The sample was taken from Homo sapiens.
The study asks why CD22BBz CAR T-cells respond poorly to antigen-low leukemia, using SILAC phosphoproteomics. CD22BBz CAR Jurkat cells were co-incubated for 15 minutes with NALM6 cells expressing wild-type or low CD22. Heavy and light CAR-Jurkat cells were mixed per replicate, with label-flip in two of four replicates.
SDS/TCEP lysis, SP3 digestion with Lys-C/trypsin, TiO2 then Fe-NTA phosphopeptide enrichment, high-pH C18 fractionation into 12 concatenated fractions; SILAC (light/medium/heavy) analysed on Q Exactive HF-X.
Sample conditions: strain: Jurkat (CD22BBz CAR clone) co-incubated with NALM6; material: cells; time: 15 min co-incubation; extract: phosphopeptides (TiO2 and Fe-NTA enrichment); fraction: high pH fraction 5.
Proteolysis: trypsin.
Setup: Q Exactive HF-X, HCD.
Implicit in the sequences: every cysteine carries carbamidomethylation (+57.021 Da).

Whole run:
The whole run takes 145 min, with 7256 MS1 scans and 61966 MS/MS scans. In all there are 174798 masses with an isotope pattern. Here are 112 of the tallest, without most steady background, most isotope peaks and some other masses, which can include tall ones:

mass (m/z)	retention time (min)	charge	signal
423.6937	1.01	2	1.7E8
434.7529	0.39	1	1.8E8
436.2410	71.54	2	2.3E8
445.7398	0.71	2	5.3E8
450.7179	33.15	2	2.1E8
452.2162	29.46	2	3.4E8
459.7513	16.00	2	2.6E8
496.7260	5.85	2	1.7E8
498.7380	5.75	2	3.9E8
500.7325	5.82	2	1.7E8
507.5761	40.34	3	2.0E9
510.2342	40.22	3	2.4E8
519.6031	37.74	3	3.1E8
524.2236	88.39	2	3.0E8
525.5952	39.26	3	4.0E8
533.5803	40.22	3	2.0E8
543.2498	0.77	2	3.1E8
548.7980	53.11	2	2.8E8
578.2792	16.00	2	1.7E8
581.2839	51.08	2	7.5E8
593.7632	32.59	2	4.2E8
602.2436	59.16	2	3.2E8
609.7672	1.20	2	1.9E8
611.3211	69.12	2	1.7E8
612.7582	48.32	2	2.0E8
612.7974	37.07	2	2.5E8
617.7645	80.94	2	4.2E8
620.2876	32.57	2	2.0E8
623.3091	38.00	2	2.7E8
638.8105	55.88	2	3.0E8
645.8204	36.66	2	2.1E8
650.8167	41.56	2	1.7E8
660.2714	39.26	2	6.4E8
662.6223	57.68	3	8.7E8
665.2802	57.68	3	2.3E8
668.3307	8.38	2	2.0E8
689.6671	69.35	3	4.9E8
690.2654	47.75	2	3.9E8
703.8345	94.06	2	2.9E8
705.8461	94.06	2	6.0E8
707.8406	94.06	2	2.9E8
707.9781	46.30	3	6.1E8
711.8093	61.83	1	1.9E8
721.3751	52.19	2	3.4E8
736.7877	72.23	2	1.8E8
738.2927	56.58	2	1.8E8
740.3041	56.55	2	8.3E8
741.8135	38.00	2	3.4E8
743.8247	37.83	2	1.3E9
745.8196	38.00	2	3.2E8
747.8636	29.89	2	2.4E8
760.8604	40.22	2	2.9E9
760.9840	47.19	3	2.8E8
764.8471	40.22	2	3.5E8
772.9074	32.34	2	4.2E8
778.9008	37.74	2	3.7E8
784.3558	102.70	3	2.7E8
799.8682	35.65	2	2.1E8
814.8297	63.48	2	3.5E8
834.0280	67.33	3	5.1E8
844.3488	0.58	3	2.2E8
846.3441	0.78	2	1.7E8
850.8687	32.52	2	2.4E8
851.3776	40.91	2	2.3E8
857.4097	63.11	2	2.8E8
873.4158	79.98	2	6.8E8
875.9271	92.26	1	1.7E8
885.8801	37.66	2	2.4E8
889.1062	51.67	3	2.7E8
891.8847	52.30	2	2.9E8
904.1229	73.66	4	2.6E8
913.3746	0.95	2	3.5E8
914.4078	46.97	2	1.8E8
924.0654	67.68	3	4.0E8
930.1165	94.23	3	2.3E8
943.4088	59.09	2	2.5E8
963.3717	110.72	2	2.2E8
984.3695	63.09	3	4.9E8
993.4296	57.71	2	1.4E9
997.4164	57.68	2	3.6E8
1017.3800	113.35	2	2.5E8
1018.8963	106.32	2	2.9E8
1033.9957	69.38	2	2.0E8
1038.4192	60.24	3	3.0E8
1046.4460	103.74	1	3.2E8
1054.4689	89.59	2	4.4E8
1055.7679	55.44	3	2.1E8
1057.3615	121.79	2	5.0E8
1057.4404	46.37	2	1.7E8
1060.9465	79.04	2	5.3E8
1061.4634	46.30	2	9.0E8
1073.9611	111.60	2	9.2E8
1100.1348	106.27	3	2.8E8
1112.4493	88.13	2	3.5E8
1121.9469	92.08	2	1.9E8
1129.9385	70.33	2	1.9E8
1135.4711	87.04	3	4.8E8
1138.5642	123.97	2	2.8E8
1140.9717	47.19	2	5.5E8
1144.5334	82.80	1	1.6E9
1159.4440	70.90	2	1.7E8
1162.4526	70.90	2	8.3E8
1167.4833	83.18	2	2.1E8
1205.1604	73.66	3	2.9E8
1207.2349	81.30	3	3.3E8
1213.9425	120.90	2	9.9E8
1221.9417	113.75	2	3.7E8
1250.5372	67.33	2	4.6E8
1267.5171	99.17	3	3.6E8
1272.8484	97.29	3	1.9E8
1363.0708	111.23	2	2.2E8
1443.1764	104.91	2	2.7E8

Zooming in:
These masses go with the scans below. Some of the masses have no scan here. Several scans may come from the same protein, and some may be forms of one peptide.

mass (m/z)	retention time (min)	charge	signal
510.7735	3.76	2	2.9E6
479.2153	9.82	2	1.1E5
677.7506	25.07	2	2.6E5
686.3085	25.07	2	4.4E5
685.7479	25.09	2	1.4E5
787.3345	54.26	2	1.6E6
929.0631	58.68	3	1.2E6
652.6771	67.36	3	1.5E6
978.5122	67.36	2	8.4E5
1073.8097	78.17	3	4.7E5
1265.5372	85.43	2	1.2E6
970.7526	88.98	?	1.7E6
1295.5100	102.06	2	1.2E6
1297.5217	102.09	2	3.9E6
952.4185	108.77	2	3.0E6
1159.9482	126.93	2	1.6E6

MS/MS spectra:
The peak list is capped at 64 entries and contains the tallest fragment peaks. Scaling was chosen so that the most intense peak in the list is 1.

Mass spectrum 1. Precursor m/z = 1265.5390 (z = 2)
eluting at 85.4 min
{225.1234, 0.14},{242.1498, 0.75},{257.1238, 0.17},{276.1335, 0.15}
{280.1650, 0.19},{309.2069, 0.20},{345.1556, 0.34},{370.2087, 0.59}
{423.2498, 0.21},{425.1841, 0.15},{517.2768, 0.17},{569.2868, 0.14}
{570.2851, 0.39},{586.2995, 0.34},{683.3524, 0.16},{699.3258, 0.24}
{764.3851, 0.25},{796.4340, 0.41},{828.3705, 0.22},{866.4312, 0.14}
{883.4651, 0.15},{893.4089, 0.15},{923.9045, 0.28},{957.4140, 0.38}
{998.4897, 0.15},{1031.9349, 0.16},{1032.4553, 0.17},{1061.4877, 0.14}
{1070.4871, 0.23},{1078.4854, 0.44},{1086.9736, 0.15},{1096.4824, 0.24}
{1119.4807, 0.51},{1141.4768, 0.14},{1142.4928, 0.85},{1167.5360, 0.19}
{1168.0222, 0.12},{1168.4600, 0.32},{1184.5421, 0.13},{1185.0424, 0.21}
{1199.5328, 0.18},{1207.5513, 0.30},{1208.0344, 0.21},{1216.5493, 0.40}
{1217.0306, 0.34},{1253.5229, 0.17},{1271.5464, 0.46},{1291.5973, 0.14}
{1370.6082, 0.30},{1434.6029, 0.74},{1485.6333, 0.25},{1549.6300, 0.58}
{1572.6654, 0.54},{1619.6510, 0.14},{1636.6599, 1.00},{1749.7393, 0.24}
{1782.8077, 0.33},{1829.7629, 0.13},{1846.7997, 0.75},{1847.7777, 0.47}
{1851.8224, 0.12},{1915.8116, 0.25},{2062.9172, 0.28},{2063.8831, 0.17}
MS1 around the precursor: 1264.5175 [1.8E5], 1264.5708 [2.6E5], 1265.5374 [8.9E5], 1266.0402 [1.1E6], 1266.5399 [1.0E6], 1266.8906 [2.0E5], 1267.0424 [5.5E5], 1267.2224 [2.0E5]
Peptide: LQQFS[Phospho]PLSDYEGQEEEM[Oxidation]NGTK[Label:2H(4)] (prob. 99%)
Labelled peaks:
225.1234	b2-17
242.1498	b2
257.1238	internal-QQ
276.1335	internal-QF
309.2069	y3
370.2087	b3
423.2498	y4
517.2768	b4
570.2851	y5
586.2995	b5-98
683.3524	b6-98
699.3258	y6
796.4340	b7-98
828.3705	y7
883.4651	b8-98
893.4089	y8-64
923.9045	y16^2
957.4140	y8
998.4897	b9-98
1142.4928	y10
1216.5493	prec-98^2
1253.5229	y11-18
1271.5464	y11
1370.6082	y12-64
1434.6029	y12
1485.6333	y13-64
1549.6300	y13
1572.6654	y14-64
1636.6599	y14
1749.7393	y15
1782.8077	y16-64
1829.7629	y16-17
1846.7997	y16
1915.8116	y17-98

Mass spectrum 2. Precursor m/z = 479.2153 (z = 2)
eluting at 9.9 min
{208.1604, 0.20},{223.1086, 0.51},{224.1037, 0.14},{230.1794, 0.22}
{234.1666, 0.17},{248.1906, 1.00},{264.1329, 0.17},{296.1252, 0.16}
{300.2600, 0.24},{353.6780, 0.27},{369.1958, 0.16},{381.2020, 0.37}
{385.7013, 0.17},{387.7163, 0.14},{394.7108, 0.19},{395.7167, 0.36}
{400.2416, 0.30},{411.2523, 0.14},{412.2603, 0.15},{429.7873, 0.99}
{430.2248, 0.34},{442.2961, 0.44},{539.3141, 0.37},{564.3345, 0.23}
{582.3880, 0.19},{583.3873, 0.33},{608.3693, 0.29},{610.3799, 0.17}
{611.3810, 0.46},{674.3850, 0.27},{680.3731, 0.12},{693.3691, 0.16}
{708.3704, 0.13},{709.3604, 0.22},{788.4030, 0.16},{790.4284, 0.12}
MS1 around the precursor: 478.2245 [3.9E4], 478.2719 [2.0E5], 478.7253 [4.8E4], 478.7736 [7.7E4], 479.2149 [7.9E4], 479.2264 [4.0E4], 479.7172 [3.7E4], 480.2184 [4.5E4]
Peptide: S[Phospho]PEDQLGK[Label:2H(4)] (prob. 99%)
Labelled peaks:
208.1604	y2
296.1252	b3-98
395.7167	y7^2
430.2248	prec-98^2
564.3345	y5
693.3691	y6
790.4284	y7

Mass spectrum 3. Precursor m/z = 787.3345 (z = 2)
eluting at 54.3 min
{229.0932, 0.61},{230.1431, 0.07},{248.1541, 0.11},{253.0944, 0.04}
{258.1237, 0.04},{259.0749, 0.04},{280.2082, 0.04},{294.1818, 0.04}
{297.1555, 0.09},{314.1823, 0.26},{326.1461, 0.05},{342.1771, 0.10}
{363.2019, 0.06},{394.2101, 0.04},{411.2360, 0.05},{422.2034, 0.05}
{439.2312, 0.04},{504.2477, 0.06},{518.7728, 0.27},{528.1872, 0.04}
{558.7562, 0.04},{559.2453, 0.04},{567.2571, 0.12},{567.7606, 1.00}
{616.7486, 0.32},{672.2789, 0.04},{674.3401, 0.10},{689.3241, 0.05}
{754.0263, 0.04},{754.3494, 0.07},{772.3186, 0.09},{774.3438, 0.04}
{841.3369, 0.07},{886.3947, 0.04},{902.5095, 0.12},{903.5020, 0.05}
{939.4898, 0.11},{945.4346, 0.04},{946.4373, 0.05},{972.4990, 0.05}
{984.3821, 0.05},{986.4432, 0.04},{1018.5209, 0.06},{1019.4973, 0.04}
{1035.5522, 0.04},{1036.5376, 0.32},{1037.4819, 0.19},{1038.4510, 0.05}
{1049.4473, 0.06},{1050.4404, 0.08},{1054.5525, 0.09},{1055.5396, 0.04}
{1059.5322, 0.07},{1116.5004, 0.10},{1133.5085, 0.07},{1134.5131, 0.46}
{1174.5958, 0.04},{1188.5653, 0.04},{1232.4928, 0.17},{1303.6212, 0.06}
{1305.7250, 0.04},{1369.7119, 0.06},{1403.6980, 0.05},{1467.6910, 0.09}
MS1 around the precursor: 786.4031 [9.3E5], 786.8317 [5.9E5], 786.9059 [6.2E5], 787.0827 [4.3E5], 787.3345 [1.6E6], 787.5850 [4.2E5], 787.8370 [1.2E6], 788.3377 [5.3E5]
Peptide: GGNLPPVS[Phospho]PNDS[Phospho]GAK[Label:2H(4)] (prob. 85%)
Labelled peaks:
229.0932	b3
294.1818	internal-PPV
314.1823	a4
342.1771	b4
411.2360	a5
422.2034	b5-17
439.2312	b5
567.7606	y11-98^2
616.7486	y11^2
672.2789	internal-PPVS[Phospho]PN
674.3401	y7-98
772.3186	y7
841.3369	y8-98
1134.5131	y11-98
1232.4928	y11

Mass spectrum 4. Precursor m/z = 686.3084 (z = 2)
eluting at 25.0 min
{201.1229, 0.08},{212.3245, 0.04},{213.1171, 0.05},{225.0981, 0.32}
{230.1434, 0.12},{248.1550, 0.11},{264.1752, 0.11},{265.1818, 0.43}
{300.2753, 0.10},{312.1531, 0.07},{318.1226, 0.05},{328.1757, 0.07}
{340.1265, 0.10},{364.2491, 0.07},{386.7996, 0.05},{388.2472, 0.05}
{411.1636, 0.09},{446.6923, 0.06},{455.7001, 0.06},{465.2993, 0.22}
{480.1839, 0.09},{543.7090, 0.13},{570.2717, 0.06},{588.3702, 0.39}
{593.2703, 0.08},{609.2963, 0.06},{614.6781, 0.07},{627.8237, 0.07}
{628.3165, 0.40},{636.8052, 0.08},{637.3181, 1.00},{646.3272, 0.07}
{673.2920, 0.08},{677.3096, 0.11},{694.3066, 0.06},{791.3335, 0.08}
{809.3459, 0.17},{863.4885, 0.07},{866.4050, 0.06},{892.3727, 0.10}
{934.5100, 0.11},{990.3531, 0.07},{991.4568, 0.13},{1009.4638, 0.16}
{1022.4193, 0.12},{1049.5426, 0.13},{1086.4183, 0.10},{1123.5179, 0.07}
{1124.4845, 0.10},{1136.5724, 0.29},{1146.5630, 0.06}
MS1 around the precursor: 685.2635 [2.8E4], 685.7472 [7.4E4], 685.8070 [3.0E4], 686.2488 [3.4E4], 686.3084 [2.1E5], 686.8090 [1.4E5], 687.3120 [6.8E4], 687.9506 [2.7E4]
Peptide: HSDAS[Phospho]LTDTVNK[Label:2H(4)] (prob. 80%); alternatively HSDASLT[Phospho]DTVNK[Label:2H(4)] (prob. 20%)
Labelled peaks (best match):
201.1229	internal-TV
225.0981	b2
248.1550	y2-17
265.1818	y2
340.1265	b3
364.2491	y3
411.1636	b4
455.7001	b9-98^2
465.2993	y4
480.1839	b5-98
593.2703	b6-98
637.3181	prec-98^2
677.3096	prec-18^2
809.3459	b8-98
934.5100	y9-98
990.3531	b9-18
1009.4638	b10-98
1049.5426	y10-98
1136.5724	y11-98

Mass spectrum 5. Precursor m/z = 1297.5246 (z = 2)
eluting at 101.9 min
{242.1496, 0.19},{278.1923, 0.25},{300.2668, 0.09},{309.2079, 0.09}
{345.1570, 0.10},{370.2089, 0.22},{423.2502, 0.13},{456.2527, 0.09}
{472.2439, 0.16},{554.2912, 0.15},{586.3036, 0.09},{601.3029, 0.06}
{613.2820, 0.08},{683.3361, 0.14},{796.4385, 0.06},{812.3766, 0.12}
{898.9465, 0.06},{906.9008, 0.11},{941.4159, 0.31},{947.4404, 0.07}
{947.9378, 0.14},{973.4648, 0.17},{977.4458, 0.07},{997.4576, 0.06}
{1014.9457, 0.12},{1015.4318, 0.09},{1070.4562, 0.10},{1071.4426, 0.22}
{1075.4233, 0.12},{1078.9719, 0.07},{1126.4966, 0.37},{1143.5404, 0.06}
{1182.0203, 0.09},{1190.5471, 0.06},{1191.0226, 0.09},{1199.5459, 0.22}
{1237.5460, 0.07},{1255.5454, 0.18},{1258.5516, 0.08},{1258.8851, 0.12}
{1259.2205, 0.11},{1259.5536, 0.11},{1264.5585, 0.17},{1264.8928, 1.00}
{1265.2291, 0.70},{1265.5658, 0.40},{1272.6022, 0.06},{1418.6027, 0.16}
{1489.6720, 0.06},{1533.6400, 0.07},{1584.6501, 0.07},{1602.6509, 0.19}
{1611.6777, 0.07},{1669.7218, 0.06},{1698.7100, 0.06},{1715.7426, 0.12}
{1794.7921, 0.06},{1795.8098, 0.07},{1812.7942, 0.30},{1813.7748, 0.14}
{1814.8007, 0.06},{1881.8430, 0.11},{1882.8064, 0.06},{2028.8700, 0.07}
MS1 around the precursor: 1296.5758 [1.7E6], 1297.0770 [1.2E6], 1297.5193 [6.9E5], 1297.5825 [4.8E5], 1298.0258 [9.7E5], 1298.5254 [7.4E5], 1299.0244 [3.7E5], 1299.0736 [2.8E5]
Compared with scan 1, this peptide measures about 63.97 Da heavier. Shared peaks include that scan's b2, b3, y3 and y4.
Peptide: LQQFS[Phospho]PLS[Phospho]DYEGQEEEMNGTK[Label:2H(4)] (prob. 99%)
Labelled peaks:
242.1496	b2
309.2079	y3
370.2089	b3
423.2502	y4
554.2912	y5
586.3036	b5-98
683.3361	y6
796.4385	b7-98
812.3766	y7
906.9008	y16-98^2
941.4159	y8
1126.4966	y10
1237.5460	y11-18
1255.5454	y11
1418.6027	y12
1533.6400	y13
1602.6509	y14-98
1715.7426	y15-98
1812.7942	y16-98

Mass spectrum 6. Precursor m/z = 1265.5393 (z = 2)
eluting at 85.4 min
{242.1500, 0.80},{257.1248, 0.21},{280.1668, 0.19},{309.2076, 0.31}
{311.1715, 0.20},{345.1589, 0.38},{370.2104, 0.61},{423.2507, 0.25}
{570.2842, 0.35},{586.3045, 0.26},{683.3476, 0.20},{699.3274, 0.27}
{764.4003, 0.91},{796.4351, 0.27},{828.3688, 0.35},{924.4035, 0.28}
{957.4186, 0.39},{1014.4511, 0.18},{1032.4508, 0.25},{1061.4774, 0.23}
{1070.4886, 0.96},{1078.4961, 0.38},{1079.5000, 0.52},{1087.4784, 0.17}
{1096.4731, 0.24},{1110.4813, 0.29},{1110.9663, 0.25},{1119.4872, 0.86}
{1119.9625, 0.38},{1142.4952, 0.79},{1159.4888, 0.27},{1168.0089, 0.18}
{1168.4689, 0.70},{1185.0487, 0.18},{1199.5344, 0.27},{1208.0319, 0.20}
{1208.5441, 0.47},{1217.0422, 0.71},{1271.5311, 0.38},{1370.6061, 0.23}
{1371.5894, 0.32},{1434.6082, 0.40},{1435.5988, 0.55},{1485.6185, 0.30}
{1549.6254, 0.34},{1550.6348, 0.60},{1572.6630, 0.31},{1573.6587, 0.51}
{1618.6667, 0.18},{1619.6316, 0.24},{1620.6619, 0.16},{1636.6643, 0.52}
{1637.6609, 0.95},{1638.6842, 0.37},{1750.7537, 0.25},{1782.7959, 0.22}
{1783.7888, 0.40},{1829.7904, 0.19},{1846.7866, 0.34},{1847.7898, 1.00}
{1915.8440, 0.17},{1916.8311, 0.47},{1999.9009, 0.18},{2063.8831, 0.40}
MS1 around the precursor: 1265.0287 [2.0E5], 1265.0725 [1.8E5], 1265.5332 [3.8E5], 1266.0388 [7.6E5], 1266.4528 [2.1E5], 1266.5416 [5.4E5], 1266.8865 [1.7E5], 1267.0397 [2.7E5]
The same precursor as scan 1 and at about the same time. Recurring here: scan 1's y7, y8, y10, y11, y12, y13, y14 and y16.
Peptide: LQQFS[Phospho]PLSDYEGQEEEM[Oxidation]NGTK[Label:2H(4)] (prob. 99%)
Labelled peaks:
242.1500	b2
309.2076	y3
370.2104	b3
423.2507	y4
570.2842	y5
586.3045	b5-98
683.3476	b6-98
699.3274	y6
796.4351	b7-98
828.3688	y7
957.4186	y8
1078.4961	y10-64
1096.4731	b9
1142.4952	y10
1271.5311	y11
1370.6061	y12-64
1434.6082	y12
1549.6254	y13
1550.6348	y13+i
1572.6630	y14-64
1573.6587	b13
1618.6667	y14-18
1619.6316	y14-17
1636.6643	y14
1637.6609	y14+i
1782.7959	y16-64
1783.7888	y16-64+i
1829.7904	y16-17
1846.7866	y16
1915.8440	y17-98

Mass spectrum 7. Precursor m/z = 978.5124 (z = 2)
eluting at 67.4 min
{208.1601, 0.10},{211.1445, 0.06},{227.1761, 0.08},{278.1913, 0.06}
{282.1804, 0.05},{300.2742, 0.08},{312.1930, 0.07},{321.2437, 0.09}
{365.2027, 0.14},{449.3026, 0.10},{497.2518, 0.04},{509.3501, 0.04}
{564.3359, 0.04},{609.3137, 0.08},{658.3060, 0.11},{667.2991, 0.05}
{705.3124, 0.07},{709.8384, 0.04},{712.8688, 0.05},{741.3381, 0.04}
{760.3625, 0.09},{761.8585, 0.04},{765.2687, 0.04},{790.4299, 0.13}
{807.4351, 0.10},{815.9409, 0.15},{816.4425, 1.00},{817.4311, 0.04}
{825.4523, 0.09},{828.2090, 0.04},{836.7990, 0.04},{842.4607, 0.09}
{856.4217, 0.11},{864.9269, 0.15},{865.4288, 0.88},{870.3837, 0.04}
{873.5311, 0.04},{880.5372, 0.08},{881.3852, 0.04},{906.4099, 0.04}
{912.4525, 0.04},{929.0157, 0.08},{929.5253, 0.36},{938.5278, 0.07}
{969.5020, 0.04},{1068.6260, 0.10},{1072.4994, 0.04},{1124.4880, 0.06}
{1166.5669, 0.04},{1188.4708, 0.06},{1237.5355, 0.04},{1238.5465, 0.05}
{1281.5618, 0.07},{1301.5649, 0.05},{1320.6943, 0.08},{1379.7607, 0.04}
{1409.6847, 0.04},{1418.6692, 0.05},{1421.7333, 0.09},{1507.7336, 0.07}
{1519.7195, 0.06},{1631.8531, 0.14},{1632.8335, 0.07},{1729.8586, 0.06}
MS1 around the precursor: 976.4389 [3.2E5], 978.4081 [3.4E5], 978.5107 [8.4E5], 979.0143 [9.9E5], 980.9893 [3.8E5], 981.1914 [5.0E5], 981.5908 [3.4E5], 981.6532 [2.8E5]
Against scan 2, the neutral mass is about 998.59 Da heavier. The peaks in common include that scan's y2, y5 and y7.
Peptide: LIPITGGNAR[Label:13C(6)]S[Phospho]PEDQLGK[Label:2H(4)] (prob. 90%)
Labelled peaks:
208.1601	y2
211.1445	internal-IP
227.1761	b2
312.1930	internal-PIT
321.2437	y3
449.3026	y4
564.3359	y5
709.8384	y13^2
760.3625	y14^2
790.4299	y7
816.4425	y16-98^2
856.4217	y16-18^2
865.4288	y16^2
929.5253	prec-98^2
969.5020	prec-18^2
1068.6260	b11-98
1320.6943	y13-98
1418.6692	y13
1421.7333	y14-98
1507.7336	b14
1519.7195	y14
1729.8586	y16

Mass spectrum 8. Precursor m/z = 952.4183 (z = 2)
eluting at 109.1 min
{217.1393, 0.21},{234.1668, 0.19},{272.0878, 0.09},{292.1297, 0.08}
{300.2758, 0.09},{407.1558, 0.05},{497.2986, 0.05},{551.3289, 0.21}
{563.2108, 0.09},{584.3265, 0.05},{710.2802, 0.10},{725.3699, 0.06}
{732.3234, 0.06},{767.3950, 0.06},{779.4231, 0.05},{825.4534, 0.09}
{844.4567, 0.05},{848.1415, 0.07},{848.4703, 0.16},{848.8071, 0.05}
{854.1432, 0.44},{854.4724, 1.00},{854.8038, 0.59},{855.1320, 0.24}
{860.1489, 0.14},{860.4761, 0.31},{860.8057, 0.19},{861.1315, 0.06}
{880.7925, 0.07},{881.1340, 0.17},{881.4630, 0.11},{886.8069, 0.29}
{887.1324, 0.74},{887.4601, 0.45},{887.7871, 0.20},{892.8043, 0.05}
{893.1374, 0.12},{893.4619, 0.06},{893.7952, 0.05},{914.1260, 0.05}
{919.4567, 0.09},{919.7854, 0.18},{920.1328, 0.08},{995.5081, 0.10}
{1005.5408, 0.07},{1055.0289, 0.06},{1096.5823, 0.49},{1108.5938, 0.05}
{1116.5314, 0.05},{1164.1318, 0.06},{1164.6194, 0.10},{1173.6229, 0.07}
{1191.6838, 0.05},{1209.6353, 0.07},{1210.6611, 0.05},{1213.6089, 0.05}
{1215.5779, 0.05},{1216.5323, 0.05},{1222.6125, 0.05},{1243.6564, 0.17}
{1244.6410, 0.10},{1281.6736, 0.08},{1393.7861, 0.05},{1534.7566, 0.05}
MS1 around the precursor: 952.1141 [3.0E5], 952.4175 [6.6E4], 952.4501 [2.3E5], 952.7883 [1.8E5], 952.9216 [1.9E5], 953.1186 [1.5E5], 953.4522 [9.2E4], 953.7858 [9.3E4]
Peptide: S[Phospho]SDYQFPSSPFTDTLK[Label:2H(4)] (prob. 70%); alternatively SS[Phospho]DYQFPSSPFTDTLK[Label:2H(4)] (prob. 5%)
Labelled peaks (best match):
272.0878	b3-98
563.2108	b5-98
710.2802	b6-98
825.4534	y7
1096.5823	y10
1243.6564	y11
1534.7566	y13

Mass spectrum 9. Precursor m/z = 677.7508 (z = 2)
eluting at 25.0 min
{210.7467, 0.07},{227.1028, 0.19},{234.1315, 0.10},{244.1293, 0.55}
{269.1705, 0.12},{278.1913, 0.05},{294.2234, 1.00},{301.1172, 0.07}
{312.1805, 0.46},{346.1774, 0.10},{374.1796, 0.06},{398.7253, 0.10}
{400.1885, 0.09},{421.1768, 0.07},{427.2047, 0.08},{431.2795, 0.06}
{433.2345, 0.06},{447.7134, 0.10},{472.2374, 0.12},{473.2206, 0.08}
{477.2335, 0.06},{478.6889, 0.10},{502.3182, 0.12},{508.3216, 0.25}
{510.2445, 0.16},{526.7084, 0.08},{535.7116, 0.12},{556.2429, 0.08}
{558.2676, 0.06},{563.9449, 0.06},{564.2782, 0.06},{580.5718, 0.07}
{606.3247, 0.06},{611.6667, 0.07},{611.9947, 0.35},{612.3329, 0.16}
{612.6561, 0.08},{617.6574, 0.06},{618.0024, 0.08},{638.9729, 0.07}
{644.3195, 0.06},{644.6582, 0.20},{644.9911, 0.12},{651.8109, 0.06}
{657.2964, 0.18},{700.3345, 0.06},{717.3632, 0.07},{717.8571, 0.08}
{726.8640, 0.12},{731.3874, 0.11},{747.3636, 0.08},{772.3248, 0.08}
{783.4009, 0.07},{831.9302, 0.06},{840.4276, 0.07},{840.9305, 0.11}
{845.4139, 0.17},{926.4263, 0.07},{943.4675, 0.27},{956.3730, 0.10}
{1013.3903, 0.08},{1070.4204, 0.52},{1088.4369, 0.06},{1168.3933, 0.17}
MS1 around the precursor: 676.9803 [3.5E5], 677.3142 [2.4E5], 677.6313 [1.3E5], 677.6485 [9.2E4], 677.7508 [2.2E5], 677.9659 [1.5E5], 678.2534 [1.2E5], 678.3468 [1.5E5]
Peptide: SVGGDS[Phospho]DTEDMR[Label:13C(6)] (prob. 99%)
Labelled peaks:
244.1293	b3
312.1805	y2
421.1768	y7-98^2
427.2047	y3
478.6889	y8-98^2
535.7116	y10-98^2
657.2964	y5
772.3248	y6
956.3730	y8-98
1013.3903	y9-98
1070.4204	y10-98
1168.3933	y10

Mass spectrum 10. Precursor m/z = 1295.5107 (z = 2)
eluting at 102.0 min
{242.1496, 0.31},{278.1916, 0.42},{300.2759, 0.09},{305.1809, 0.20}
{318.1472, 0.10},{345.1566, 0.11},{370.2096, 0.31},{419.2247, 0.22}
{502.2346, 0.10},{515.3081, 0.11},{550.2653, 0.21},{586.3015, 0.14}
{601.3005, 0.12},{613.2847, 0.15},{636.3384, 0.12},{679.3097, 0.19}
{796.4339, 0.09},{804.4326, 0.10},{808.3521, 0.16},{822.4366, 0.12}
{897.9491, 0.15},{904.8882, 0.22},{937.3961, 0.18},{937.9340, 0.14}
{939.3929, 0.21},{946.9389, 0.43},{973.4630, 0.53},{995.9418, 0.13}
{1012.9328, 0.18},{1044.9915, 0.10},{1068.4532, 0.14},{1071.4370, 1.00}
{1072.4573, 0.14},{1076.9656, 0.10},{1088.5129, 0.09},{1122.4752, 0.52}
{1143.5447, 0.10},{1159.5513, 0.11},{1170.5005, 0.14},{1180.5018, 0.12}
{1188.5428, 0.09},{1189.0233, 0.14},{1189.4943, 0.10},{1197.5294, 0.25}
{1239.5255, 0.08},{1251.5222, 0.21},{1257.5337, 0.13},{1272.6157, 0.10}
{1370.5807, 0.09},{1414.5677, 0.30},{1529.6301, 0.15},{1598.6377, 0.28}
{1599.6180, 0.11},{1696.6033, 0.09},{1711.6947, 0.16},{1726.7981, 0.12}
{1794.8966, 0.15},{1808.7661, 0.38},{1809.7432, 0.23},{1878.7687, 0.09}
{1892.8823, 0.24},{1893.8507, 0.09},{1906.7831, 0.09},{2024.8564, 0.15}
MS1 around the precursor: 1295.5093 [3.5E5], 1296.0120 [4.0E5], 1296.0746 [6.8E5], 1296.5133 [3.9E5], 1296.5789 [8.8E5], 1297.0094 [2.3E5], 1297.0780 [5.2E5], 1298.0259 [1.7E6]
Relative to scan 5, the neutral mass is about 4.03 Da lighter. Shared peaks include scan 5's b2 and b3. Shifted by that mass: scan 5's y3 to 305.1809, y4 to 419.2247, y5 to 550.2653, y6 to 679.3097, y7 to 808.3521.
Peptide: LQQFS[Phospho]PLS[Phospho]DYEGQEEEMNGTK (prob. 99%)
Labelled peaks:
242.1496	b2
305.1809	y3
370.2096	b3
419.2247	y4
550.2653	y5
586.3015	b5-98
679.3097	y6
796.4339	b7-98
808.3521	y7
904.8882	y16-98^2
937.3961	y8
1122.4752	y10
1251.5222	y11
1370.5807	b11-98
1414.5677	y12
1598.6377	y14-98
1696.6033	y14
1711.6947	y15-98
1808.7661	y16-98

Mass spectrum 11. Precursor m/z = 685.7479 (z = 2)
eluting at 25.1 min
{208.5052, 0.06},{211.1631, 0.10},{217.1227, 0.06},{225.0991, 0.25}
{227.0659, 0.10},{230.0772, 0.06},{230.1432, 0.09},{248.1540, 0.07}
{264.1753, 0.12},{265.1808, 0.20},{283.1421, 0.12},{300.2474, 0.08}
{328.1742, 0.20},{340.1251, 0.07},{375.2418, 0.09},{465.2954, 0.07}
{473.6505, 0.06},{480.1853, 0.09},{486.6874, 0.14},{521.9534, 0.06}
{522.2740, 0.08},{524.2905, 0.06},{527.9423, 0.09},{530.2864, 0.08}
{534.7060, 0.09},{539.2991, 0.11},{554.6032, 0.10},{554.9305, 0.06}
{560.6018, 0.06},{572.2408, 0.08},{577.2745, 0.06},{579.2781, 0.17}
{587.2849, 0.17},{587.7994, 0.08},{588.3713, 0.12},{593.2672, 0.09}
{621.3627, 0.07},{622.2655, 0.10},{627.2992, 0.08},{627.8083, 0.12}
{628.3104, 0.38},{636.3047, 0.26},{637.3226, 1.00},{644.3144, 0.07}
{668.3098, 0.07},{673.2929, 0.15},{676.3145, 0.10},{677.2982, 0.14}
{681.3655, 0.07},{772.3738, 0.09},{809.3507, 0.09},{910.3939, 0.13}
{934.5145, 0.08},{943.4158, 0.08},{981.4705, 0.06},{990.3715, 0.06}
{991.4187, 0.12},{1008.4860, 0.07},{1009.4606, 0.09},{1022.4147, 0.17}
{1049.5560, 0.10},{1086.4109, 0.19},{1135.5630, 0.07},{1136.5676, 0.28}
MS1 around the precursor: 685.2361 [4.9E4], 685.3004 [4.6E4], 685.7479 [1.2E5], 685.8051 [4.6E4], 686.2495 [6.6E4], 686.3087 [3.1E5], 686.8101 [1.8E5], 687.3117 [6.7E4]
Peptide: SVGGDS[Phospho]DTEDM[Oxidation]R[Label:13C(6)] (prob. 60%); alternatively S[Phospho]VGGDSDTEDM[Oxidation]R[Label:13C(6)] (prob. 25%)
Labelled peaks (best match):
264.1753	y2-64
283.1421	b4-18
328.1742	y2
486.6874	y8-98^2
572.2408	y4
673.2929	y5
1086.4109	y10-98

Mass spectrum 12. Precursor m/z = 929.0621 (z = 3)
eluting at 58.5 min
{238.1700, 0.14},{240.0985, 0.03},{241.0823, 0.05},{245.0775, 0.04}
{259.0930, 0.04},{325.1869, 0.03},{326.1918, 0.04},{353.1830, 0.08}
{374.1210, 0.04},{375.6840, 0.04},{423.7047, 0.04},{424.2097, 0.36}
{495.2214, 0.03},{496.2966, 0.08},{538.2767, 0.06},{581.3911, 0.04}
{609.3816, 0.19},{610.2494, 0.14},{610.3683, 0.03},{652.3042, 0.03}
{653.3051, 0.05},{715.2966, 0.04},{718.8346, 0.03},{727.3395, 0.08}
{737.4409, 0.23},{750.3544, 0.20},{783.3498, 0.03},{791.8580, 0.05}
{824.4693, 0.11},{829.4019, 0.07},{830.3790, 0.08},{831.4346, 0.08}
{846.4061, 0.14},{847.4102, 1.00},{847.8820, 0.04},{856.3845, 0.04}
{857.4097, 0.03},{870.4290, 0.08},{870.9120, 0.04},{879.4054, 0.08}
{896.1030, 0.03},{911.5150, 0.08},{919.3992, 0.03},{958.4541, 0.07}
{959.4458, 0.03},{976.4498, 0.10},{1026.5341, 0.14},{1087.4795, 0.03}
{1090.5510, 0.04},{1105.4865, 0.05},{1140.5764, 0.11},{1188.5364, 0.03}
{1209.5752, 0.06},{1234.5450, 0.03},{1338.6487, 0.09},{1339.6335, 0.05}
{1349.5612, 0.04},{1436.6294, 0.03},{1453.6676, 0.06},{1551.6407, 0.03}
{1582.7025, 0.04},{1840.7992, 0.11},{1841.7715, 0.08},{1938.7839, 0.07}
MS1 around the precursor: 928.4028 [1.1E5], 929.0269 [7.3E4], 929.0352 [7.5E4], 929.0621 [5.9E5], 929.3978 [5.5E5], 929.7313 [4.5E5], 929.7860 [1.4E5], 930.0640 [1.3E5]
Peptide: R[Label:13C(6)]YGLLQSSDNS[Phospho]EDEEEPPDNADSK[Label:2H(4)] (prob. 99%)
Labelled peaks:
238.1700	y2
241.0823	internal-EE-18
245.0775	internal-ED
259.0930	internal-EE
326.1918	b2
374.1210	internal-EDE
375.6840	y7^2
424.2097	y8^2
495.2214	internal-PPDNA
496.2966	b4
538.2767	y5
581.3911	a5
609.3816	b5
610.2494	internal-PPDNAD
653.3051	y6
727.3395	b13-98^2
737.4409	b6
750.3544	y7
791.8580	b14-98^2
824.4693	b7
829.4019	y8-18
830.3790	y8-17
847.4102	y8
856.3845	b15-98^2
911.5150	b8
958.4541	y9-18
976.4498	y9
1026.5341	b9
1087.4795	y10-18
1105.4865	y10
1140.5764	b10
1234.5450	y11
1338.6487	b12-98
1349.5612	y12
1436.6294	b12
1453.6676	b13-98
1551.6407	b13
1582.7025	b14-98
1840.7992	b16-98
1938.7839	b16

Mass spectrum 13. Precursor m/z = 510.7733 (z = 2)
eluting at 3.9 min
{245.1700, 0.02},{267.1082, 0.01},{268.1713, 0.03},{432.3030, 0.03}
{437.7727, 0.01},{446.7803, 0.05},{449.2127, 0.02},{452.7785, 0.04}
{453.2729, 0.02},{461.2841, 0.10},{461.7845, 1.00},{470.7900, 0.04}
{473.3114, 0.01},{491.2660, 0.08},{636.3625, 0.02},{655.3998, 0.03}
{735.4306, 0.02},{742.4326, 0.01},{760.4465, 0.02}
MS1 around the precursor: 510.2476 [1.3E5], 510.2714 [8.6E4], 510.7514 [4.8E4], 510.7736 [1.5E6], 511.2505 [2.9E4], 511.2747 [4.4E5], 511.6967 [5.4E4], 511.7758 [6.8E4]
Peptide: GLVR[Label:13C(6)]PGS[Phospho]SR[Label:13C(6)] (prob. 70%)
Labelled peaks:
268.1713	y2
432.3030	b4
461.7845	prec-98^2
491.2660	y5-98
655.3998	b7-98
742.4326	b8-98

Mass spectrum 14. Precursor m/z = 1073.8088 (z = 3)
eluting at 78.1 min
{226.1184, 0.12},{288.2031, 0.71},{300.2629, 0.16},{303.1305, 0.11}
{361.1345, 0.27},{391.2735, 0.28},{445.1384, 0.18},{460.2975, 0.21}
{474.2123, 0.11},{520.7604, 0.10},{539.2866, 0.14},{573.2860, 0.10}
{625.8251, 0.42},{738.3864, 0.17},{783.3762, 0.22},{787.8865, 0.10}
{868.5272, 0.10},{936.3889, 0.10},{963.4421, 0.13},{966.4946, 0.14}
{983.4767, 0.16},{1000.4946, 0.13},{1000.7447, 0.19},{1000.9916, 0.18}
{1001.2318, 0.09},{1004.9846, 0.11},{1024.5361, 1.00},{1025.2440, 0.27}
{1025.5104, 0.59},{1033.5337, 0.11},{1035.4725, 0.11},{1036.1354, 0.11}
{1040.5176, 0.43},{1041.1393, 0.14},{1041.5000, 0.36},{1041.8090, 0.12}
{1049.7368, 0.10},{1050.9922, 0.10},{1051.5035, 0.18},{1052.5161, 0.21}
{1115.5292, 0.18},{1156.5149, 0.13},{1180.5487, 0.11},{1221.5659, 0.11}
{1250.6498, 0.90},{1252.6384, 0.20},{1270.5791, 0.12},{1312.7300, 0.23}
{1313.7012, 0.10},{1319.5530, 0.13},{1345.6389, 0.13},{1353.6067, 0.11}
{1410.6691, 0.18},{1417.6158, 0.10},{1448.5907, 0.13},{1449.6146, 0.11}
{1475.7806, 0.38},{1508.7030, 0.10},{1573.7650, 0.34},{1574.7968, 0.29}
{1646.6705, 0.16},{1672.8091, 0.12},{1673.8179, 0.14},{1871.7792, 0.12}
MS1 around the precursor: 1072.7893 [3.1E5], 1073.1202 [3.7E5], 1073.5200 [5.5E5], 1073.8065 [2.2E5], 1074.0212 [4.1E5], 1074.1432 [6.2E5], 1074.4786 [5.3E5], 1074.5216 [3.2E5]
Peptide: TSNLSENCHLYEES[Phospho]PQPIGSLGHDADLR (prob. 90%)
Labelled peaks:
288.2031	y2
303.1305	b3
520.7604	y10^2
625.8251	y12^2
738.3864	y14^2
783.3762	y7
936.3889	b16-98^2
983.4767	y9
1040.5176	y10
1041.1393	prec-98^3
1156.5149	b10
1250.6498	y12
1319.5530	b11
1353.6067	y24-98^2
1417.6158	b26-98^2
1448.5907	b12
1475.7806	y14
1646.6705	b14-98
1673.8179	y16-98
1871.7792	b16-98

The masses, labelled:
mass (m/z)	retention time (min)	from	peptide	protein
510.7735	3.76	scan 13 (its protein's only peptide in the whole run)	GLVR[Label:13C(6)]PGS[Phospho]SR[Label:13C(6)] (uncertain)	YLPM1, if the peptide is right (rests on one peptide)
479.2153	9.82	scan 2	S[Phospho]PEDQLGK[Label:2H(4)]	TASOR
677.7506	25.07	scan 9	SVGGDS[Phospho]DTEDMR[Label:13C(6)]	TASOR
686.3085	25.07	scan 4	HSDAS[Phospho]LTDTVNK[Label:2H(4)] (site uncertain)	TASOR
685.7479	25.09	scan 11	SVGGDS[Phospho]DTEDM[Oxidation]R[Label:13C(6)] (site uncertain)	TASOR
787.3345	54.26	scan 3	GGNLPPVS[Phospho]PNDS[Phospho]GAK[Label:2H(4)]	TASOR
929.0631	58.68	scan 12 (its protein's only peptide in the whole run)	R[Label:13C(6)]YGLLQSSDNS[Phospho]EDEEEPPDNADSK[Label:2H(4)]	STIL (rests on one peptide)
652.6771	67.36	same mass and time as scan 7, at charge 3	LIPITGGNAR[Label:13C(6)]S[Phospho]PEDQLGK[Label:2H(4)]	TASOR
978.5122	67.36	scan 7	LIPITGGNAR[Label:13C(6)]S[Phospho]PEDQLGK[Label:2H(4)]	TASOR
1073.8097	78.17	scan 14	TSNLSENCHLYEES[Phospho]PQPIGSLGHDADLR	TASOR
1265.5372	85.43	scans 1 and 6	LQQFS[Phospho]PLSDYEGQEEEM[Oxidation]NGTK[Label:2H(4)]	TASOR
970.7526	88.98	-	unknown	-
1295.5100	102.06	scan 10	LQQFS[Phospho]PLS[Phospho]DYEGQEEEMNGTK	TASOR
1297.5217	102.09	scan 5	LQQFS[Phospho]PLS[Phospho]DYEGQEEEMNGTK[Label:2H(4)]	TASOR
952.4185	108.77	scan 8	S[Phospho]SDYQFPSSPFTDTLK[Label:2H(4)] (uncertain)	TASOR, if the peptide is right
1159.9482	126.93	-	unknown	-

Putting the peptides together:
- Scans 1, 2, 3, 4, 5, 6, 7, 9, 10, 11 and 14: 7 peptides of Protein TASOR (TASOR, Q9UK61). These scans cover residues 629-649, 694-705, 727-754, 784-795, 917-934 and 1096-1110 of its 1670 residues. Scan 8 may belong here too.